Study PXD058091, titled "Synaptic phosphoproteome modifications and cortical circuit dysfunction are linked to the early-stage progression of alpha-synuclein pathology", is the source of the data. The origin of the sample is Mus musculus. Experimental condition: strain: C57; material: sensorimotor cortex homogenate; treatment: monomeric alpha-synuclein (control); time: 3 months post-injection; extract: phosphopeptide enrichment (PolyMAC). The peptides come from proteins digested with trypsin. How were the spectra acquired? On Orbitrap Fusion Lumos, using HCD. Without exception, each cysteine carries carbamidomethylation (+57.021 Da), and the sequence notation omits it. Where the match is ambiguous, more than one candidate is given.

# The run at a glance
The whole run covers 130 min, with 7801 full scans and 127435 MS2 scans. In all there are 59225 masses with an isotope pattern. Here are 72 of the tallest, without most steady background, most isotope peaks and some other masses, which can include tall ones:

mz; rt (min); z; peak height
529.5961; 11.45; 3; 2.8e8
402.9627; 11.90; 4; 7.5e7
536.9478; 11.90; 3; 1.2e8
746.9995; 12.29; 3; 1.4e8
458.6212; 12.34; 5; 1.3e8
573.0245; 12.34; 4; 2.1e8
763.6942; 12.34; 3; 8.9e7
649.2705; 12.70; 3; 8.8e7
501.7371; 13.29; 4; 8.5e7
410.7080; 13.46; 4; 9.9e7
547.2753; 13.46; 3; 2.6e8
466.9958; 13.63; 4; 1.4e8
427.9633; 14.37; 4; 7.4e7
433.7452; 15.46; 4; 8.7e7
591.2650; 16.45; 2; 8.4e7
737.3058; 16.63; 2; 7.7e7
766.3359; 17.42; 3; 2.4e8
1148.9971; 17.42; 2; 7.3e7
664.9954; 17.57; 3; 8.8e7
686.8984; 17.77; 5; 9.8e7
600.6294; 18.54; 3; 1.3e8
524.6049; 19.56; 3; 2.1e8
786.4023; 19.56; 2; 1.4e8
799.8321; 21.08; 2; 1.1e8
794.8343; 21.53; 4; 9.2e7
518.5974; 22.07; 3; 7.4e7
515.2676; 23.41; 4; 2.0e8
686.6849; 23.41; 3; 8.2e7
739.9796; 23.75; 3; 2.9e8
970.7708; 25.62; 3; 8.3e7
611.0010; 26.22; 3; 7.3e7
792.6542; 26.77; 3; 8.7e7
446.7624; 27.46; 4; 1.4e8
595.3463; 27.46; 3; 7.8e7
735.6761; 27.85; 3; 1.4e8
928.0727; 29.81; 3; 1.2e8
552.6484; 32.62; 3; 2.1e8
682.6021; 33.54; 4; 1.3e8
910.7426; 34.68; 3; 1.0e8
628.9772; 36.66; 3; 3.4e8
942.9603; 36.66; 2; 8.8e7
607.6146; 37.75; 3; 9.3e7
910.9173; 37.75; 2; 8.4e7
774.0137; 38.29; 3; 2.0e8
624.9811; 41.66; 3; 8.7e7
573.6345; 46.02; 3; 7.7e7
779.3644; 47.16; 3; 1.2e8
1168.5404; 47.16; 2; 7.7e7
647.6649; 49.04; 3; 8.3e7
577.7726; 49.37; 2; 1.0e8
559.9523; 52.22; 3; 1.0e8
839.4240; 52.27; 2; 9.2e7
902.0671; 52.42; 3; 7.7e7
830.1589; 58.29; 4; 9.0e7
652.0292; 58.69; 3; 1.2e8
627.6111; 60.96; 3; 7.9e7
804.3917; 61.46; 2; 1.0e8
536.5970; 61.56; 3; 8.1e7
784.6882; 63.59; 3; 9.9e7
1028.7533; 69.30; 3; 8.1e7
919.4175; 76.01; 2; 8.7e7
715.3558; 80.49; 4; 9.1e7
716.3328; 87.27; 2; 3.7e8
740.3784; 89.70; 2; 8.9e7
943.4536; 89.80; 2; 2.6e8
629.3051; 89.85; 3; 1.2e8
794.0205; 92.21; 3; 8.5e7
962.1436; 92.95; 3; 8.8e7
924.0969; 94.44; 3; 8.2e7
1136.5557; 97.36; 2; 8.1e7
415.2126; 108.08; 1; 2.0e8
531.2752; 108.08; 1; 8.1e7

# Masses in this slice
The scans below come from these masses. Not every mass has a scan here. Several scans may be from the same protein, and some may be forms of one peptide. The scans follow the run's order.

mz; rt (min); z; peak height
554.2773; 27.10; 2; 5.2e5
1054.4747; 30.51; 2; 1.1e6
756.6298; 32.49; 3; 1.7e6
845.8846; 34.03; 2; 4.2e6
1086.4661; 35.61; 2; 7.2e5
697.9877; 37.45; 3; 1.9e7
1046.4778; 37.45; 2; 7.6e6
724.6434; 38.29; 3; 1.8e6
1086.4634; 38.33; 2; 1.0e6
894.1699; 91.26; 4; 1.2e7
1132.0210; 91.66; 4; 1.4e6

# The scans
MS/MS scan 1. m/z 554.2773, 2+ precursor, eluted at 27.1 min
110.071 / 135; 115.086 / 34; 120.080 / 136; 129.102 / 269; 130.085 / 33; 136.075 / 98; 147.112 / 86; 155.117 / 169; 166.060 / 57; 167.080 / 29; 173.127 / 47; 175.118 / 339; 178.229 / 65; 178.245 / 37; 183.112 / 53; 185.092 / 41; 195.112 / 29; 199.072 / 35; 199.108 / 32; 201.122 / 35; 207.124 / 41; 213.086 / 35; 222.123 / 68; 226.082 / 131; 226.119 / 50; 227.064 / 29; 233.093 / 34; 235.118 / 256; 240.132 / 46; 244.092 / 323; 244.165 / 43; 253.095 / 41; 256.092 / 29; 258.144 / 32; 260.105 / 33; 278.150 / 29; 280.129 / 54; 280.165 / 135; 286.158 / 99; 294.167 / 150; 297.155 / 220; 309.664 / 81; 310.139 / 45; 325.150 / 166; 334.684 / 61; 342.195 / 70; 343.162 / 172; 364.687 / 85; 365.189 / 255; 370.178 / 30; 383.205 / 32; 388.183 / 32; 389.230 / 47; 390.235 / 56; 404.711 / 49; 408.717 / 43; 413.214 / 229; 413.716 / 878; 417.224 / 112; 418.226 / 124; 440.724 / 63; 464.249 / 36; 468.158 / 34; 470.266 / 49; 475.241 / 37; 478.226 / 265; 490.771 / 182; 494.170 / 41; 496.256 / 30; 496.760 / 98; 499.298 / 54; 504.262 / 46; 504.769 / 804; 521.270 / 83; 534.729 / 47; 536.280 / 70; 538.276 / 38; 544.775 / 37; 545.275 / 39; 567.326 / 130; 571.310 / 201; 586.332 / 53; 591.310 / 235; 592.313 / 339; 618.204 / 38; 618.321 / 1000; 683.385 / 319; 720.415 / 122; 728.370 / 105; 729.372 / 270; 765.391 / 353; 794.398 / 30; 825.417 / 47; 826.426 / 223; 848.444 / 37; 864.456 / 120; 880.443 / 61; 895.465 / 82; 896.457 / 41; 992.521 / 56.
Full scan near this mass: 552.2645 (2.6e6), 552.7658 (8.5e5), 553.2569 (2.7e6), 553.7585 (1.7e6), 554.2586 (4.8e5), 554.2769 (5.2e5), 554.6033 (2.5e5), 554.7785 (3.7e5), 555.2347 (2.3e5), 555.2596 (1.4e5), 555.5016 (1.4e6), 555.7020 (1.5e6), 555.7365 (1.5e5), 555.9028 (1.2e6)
Peak annotations:
175.118: y1
464.249: y4
521.270: y5
618.321: y6
309.664: y6^2
765.391: y7
383.205: y7^2
864.456: y8
244.092: b2
343.162: b3
226.082: b2-18
227.064: b2-17
325.150: b3-18
545.275: p-18^2
120.080: immonium F
Plausible peptides: {"ENVFPGSTTR": 0.99}
Protein: Protein kinase C gamma type (Prkcg, P63318)

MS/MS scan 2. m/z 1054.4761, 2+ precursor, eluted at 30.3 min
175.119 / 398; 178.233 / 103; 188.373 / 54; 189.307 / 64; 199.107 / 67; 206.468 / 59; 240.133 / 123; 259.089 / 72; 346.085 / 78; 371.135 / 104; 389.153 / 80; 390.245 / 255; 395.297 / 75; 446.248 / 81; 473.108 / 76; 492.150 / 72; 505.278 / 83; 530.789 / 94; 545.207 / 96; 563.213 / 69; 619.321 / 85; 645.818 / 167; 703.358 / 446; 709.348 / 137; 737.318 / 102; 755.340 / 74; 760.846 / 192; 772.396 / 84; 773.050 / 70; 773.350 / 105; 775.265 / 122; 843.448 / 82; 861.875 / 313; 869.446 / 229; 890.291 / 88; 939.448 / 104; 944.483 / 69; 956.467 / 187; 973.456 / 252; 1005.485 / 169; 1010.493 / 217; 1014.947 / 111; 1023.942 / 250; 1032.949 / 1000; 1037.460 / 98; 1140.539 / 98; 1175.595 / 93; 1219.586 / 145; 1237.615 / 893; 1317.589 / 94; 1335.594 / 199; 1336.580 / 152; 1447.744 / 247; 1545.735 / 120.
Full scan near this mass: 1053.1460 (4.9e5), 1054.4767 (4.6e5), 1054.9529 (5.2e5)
Peak annotations:
175.119: y1
390.245: y3
505.278: y4
1335.594: y12
1545.735: y14
389.153: b4
563.213: b6
773.350: b8
772.396: y7-98
869.446: y8-98
1237.615: y12-98
1317.589: y12-18
1447.744: y14-98
371.135: b4-18
545.207: b6-18
709.348: b8-64
755.340: b8-18
1005.485: p-98^2
199.107: int. PT
Plausible peptides: {"M(ox)GPSSSPIPSPSPS(ph)PTDSKR": 0.60, "M(ox)GPSSSPIPSPSPSPT(ph)DSKR": 0.30}
These differ only in where the modification sits.
Protein: Protein kinase C gamma type (Prkcg, P63318)

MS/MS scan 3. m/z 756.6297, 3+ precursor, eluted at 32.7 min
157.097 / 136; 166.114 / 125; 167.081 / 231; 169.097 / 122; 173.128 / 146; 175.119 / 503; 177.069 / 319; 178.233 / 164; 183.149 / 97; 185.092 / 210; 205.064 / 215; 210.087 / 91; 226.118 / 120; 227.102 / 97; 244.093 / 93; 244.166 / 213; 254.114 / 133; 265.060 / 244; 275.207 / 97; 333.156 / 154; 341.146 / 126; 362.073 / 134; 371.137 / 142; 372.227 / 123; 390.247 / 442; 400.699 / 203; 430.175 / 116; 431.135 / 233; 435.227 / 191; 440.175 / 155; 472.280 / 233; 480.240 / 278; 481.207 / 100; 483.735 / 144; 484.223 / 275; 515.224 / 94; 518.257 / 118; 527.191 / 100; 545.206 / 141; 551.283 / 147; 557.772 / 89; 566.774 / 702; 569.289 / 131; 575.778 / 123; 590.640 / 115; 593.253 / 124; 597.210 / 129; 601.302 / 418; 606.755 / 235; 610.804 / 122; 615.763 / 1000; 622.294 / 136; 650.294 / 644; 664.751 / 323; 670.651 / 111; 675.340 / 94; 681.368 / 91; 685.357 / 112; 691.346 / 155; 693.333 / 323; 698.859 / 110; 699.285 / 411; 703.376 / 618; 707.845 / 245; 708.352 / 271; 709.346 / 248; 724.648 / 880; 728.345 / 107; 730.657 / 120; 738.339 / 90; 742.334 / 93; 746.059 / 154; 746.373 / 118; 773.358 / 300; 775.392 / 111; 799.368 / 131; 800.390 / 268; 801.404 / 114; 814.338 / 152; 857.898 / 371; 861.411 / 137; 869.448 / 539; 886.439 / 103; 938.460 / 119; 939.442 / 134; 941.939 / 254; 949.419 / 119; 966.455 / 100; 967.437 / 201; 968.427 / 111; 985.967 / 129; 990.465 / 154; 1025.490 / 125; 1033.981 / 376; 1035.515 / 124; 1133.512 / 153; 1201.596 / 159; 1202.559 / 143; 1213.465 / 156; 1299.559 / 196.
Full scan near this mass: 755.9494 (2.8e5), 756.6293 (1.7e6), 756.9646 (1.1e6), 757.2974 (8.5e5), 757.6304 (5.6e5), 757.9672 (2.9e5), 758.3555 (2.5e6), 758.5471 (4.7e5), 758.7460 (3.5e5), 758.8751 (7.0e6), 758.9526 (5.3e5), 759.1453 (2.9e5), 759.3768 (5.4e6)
Peak annotations:
175.119: y1
390.247: y3
703.376: y6
967.437: y8
484.223: y8^2
205.064: b2
773.358: b8
685.357: y6-18
869.448: y8-98
949.419: y8-18
435.227: y8-98^2
1133.512: y10-98
1213.465: y10-18
699.285: y12-98^2
371.137: b4-18
545.206: b6-18
939.442: b10-98
177.069: a2
Plausible peptides: {"M(ox)GPSSSPIPS(ph)PS(ph)PS(ph)PTDSKR": 0.65}
Protein: Protein kinase C gamma type (Prkcg, P63318), if the peptide is right

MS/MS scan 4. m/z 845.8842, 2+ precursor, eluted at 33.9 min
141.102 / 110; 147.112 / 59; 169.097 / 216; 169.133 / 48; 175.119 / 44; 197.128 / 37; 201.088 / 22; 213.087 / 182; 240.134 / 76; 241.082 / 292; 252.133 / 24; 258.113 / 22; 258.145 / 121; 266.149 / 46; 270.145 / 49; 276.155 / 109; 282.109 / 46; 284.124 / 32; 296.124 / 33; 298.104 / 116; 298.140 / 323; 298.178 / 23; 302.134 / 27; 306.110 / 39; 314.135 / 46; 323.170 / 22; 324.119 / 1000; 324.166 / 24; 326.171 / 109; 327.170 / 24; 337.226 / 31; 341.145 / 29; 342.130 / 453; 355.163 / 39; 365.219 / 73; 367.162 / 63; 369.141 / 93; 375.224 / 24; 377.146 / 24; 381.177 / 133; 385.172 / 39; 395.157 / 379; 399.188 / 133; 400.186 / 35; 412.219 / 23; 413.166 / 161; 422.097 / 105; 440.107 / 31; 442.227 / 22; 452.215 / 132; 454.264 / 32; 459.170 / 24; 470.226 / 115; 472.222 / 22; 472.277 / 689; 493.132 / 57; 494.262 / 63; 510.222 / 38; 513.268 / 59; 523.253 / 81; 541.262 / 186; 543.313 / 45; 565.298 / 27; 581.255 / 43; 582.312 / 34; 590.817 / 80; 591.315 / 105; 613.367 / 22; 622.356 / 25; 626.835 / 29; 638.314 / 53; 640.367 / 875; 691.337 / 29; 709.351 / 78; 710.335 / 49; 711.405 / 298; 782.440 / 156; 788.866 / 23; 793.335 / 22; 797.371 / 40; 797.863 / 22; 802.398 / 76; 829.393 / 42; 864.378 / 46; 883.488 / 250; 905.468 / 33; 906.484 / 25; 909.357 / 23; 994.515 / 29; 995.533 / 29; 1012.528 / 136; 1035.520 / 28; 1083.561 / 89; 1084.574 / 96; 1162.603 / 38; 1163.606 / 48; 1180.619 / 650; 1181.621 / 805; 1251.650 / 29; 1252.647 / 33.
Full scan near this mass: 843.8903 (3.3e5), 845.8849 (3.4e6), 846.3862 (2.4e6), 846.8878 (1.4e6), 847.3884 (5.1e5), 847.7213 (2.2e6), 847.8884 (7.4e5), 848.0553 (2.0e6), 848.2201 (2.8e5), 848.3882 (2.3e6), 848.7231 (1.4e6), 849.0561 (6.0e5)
Peak annotations:
147.112: y1
276.155: y2
375.224: y3
472.277: y4
543.313: y5
640.367: y6
711.405: y7
782.440: y8
883.488: y9
1012.528: y10
1083.561: y11
1180.619: y12
590.817: y12^2
1251.650: y13
440.107: b3
258.145: y2-18
454.264: y4-18
622.356: y6-18
994.515: y10-18
1162.603: y12-18
1163.606: y12-17
241.082: b2-98
342.130: b3-98
422.097: b3-18
413.166: b4-98
493.132: b4-18
510.222: b5-98
581.255: b6-98
141.102: int. AP-28
169.097: int. AP
169.133: int. PV-28
197.128: int. PV
201.088: int. AE
240.134: int. APA
252.133: int. TAP-18
266.149: int. PAP
270.145: int. TAP
284.124: int. ETA-18
298.140: int. PAE
302.134: int. ETA
326.171: int. PVE
365.219: int. PAPV
399.188: int. ETAP
470.226: int. PAETA
494.262: int. PAPVE
541.262: int. PAETAA
591.315: y12^2 isotope
1084.574: y11 isotope
1181.621: y12 isotope
1252.647: y13 isotope
Plausible peptides: {"(ac)-S(ph)ETAPAETAAPAPVEK": 0.95}
Protein: Histone H1.5 (H1-5, P43276)

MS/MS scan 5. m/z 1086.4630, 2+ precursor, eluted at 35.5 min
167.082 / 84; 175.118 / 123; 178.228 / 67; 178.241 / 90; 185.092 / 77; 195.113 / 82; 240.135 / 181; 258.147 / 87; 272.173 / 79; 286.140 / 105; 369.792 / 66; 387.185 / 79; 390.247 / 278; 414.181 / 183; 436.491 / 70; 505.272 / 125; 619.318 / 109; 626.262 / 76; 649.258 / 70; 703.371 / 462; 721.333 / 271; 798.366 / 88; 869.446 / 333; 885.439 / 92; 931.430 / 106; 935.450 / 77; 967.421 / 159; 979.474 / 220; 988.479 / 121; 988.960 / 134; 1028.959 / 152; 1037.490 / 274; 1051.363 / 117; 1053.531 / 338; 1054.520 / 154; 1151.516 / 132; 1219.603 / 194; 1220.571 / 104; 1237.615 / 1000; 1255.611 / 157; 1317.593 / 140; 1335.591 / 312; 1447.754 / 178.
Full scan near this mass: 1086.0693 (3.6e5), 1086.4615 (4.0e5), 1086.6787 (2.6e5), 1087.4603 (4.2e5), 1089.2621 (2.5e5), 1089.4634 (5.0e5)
Peak annotations:
175.118: y1
390.247: y3
505.272: y4
703.371: y6
967.421: y8
1151.516: y10
1335.591: y12
869.446: y8-98
1053.531: y10-98
1237.615: y12-98
1447.754: y14-98
626.262: b7-98
167.082: int. PS-18
185.092: int. PS
649.258: int. PSSS(ph)PI
Plausible peptides: {"MGPSSS(ph)PIPSPSPS(ph)PTDSKR": 0.50, "MGPS(ph)SSPIPSPSPS(ph)PTDSKR": 0.25, "MGPSS(ph)SPIPSPSPS(ph)PTDSKR": 0.10}
These differ only in where the modification sits.
Protein: Protein kinase C gamma type (Prkcg, P63318)

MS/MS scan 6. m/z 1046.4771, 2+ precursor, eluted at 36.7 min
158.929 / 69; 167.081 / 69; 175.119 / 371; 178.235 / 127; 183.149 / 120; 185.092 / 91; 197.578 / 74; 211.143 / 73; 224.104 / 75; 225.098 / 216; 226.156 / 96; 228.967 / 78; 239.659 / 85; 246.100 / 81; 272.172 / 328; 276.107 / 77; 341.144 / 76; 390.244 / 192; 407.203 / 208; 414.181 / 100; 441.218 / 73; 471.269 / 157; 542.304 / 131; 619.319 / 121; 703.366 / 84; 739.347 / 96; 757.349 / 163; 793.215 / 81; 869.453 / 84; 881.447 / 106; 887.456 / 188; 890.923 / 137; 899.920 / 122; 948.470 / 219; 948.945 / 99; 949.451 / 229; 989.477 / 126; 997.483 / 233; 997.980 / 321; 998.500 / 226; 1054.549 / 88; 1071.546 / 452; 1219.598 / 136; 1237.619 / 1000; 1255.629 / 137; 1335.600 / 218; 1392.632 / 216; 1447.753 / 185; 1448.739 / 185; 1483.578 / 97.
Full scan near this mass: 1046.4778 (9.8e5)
Peak annotations:
175.119: y1
390.244: y3
703.366: y6
887.456: y8
1071.546: y10
1335.600: y12
757.349: b8
869.453: y8-18
1237.619: y12-98
619.319: y12-98^2
1447.753: y14-98
739.347: b8-18
997.483: p-98^2
167.081: int. PS-18
183.149: int. PI-28
185.092: int. PS
211.143: int. PI
997.980: p-98^2 isotope
Plausible peptides: {"MGPSSSPIPS(ph)PSPSPTDSKR": 0.85}
Protein: Protein kinase C gamma type (Prkcg, P63318)

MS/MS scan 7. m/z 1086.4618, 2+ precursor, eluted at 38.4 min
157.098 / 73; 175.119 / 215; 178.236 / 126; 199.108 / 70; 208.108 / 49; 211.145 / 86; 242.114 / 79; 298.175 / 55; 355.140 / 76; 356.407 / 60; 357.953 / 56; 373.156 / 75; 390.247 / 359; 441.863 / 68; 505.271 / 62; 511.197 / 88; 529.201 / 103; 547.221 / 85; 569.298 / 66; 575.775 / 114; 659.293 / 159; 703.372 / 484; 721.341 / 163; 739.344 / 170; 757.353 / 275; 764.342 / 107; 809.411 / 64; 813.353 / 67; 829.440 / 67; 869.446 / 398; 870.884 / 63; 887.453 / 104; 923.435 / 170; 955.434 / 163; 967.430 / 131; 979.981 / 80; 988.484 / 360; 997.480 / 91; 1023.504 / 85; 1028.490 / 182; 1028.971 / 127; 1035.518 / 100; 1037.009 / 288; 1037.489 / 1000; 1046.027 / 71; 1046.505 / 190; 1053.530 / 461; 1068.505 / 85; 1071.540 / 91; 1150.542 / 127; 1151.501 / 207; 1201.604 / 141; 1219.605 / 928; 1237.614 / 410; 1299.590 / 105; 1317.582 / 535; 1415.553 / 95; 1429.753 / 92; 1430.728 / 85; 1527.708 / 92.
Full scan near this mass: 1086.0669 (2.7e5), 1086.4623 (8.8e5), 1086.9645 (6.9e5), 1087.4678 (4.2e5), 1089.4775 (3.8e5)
Relative to scan 6, the neutral mass is about 79.97 Da heavier. Recurring here: scan 6's b8, y1, y3 and y6. Moved by the same mass: that scan's y8 to 967.430, y10 to 1151.501, y12 to 1415.553.
Peak annotations:
175.119: y1
390.247: y3
505.271: y4
703.372: y6
967.430: y8
1151.501: y10
1415.553: y12
813.353: y14^2
373.156: b4
547.221: b6
757.353: b8
869.446: y8-98
1053.530: y10-98
1317.582: y12-98
659.293: y12-98^2
1527.708: y14-98
355.140: b4-18
529.201: b6-18
739.344: b8-18
923.435: b10-98
1037.489: p-98^2
199.108: int. PT
211.145: int. PI
242.114: int. GPS
298.175: int. SPI
Plausible peptides: {"MGPSSSPIPS(ph)PSPS(ph)PTDSKR": 0.90}
Protein: Protein kinase C gamma type (Prkcg, P63318)

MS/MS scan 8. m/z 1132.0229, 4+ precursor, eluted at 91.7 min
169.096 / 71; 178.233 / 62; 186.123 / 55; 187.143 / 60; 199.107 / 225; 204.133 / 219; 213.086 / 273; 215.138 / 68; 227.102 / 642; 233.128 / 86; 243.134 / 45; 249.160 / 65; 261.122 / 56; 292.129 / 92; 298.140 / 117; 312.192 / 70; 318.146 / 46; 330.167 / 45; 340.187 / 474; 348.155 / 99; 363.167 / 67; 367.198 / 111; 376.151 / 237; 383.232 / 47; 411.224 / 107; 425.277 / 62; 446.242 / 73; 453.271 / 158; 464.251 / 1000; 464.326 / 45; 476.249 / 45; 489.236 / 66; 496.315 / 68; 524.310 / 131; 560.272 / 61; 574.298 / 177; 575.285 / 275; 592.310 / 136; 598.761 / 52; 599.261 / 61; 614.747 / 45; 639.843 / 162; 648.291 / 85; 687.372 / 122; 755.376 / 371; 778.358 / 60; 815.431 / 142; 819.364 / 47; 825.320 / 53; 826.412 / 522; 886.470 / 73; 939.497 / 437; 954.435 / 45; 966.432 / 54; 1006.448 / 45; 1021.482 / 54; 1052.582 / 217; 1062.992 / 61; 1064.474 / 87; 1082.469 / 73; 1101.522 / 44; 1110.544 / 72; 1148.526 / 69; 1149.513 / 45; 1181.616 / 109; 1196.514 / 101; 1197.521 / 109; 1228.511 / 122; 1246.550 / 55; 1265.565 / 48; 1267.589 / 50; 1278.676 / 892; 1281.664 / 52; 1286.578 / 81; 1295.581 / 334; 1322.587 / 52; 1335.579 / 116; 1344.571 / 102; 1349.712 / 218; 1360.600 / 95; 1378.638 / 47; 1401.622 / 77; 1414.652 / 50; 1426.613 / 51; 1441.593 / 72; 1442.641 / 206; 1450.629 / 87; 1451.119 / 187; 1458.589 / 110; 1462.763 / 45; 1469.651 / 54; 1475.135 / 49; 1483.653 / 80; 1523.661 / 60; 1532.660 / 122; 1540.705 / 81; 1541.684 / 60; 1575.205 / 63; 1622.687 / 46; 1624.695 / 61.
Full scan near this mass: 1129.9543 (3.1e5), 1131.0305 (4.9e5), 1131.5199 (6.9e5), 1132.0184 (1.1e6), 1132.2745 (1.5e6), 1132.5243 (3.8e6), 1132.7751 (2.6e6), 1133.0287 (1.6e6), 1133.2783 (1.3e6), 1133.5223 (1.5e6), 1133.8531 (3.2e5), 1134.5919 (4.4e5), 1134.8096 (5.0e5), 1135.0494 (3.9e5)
Peak annotations:
204.133: y2
367.198: y3
464.251: y4
592.310: y5
755.376: y6
826.412: y7
939.497: y8
1052.582: y9
1181.616: y10
1278.676: y11
639.843: y11^2
1349.712: y12
1110.544: y29^3
1148.526: y30^3
215.138: b2
330.167: b3
825.320: b7
1082.469: b9
1196.514: b10
598.761: b10^2
1295.581: b11
648.291: b11^2
1442.641: b12
1021.482: b18^2
1344.571: b23^2
1450.629: b25^2
186.123: y2-18
446.242: y4-18
575.285: y5-17
1062.992: b19-18^2
1335.579: b23-18^2
1401.622: b25-98^2
1441.593: b25-18^2
1575.205: b28-98^2
187.143: a2
1267.589: a11
1414.652: a12
169.096: int. AP
199.107: int. PE-28
213.086: int. PD
227.102: int. PE
233.128: int. PY-28
243.134: int. EI
261.122: int. PY
292.129: int. YQ
298.140: int. APE
318.146: int. PYG
340.187: int. PEI
363.167: int. AYQ
376.151: int. PDY
411.224: int. IAPE
453.271: int. PEII
476.249: int. IAYQ
489.236: int. PDYI
524.310: int. PEIIA
560.272: int. PDYIA
687.372: int. PEIIAY
599.261: b10^2 isotope
1197.521: b10 isotope
1451.119: b25^2 isotope
Plausible peptides: {"ITDFGMCKENVFPGSTTRTFCGT(ph)PDYIAPEIIAYQPYGK": 0.40, "ITDFGMCKENVFPGSTTRT(ph)FCGTPDYIAPEIIAYQPYGK": 0.25, "ITDFGMCKENVFPGS(ph)TTRTFCGTPDYIAPEIIAYQPYGK": 0.15, "ITDFGMCKENVFPGST(ph)TRTFCGTPDYIAPEIIAYQPYGK": 0.10}
These differ only in where the modification sits.
Protein: Protein kinase C gamma type (Prkcg, P63318)

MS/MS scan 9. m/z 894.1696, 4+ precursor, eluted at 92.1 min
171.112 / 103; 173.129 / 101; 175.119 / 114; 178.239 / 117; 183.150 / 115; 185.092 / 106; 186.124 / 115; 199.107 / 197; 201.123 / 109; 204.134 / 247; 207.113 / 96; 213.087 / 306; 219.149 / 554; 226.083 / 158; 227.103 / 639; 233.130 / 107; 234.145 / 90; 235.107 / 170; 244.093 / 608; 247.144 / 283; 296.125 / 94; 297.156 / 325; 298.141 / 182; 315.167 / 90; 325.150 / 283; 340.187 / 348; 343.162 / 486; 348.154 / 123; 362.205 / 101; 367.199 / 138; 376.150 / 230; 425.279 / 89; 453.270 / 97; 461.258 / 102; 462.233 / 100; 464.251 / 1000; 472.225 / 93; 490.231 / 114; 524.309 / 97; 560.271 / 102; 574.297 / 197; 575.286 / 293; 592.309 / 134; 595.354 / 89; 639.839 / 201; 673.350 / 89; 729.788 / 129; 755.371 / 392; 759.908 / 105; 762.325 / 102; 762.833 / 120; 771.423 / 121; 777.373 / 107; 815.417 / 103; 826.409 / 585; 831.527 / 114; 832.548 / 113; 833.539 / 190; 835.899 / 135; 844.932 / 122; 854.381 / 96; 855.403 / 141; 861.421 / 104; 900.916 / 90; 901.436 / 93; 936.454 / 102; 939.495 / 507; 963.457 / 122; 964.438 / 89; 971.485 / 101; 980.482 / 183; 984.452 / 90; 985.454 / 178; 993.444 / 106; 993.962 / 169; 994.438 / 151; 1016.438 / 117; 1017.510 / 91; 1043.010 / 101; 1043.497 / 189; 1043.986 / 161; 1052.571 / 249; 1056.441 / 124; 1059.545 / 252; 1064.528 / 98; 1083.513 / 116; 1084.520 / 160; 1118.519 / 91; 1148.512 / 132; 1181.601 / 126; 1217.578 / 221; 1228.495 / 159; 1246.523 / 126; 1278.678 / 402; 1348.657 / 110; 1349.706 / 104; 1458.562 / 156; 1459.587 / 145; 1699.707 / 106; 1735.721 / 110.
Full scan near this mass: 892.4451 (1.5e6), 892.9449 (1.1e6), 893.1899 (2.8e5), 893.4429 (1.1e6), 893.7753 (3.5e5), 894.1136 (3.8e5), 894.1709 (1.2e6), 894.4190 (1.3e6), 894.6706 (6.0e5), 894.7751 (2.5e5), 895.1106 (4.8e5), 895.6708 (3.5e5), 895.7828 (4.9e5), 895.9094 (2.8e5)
Peak annotations:
204.134: y2
367.199: y3
464.251: y4
592.309: y5
755.371: y6
826.409: y7
939.495: y8
1052.571: y9
1278.678: y11
639.839: y11^2
1349.706: y12
1118.519: y19^2
244.093: b2
343.162: b3
490.231: b4
1735.721: b15
186.124: y2-18
575.286: y5-17
226.083: b2-18
325.150: b3-18
472.225: b4-18
315.167: a3
462.233: a4
298.141: int. APE
340.187: int. PEI
376.150: int. PDY
453.270: int. PEII
524.309: int. PEIIA
560.271: int. PDYIA
Plausible peptides: {"ENVFPGSTTRTFCGT(ph)PDYIAPEIIAYQPYGK as its M+1 isotope": 0.25, "ENVFPGS(ph)TTRTFCGTPDYIAPEIIAYQPYGK as its M+1 isotope": 0.25, "ENVFPGST(ph)TRTFCGTPDYIAPEIIAYQPYGK as its M+1 isotope": 0.15, "ENVFPGSTT(ph)RTFCGTPDYIAPEIIAYQPYGK as its M+1 isotope": 0.15}
These differ only in where the modification sits.
Protein: Protein kinase C gamma type (Prkcg, P63318), if the peptide is right

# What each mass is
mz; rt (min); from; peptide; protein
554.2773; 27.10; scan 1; ENVFPGSTTR; Prkcg
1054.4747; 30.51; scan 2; M(ox)GPSSSPIPSPSPS(ph)PTDSKR (site uncertain); Prkcg
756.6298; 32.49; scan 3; M(ox)GPSSSPIPS(ph)PS(ph)PS(ph)PTDSKR (uncertain); Prkcg, if the peptide is right
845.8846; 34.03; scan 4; (ac)-S(ph)ETAPAETAAPAPVEK; H1-5
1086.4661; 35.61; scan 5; MGPSSS(ph)PIPSPSPS(ph)PTDSKR (site uncertain); Prkcg
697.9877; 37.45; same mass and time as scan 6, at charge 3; MGPSSSPIPS(ph)PSPSPTDSKR; Prkcg
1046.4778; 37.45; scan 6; MGPSSSPIPS(ph)PSPSPTDSKR; Prkcg
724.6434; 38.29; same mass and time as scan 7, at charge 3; MGPSSSPIPS(ph)PSPS(ph)PTDSKR; Prkcg
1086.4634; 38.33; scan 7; MGPSSSPIPS(ph)PSPS(ph)PTDSKR; Prkcg
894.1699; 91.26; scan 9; ENVFPGSTTRTFCGT(ph)PDYIAPEIIAYQPYGK as its M+1 isotope (only a guess); Prkcg, if the peptide is right
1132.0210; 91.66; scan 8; ITDFGMCKENVFPGSTTRTFCGT(ph)PDYIAPEIIAYQPYGK (site uncertain); Prkcg

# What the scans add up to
- Scans 1, 2, 5, 6, 7 and 8: 3 peptides of Protein kinase C gamma type (Prkcg, P63318). These scans cover residues 317-336 and 496-534 of its 697 residues. Scans 3 and 9 may belong here too.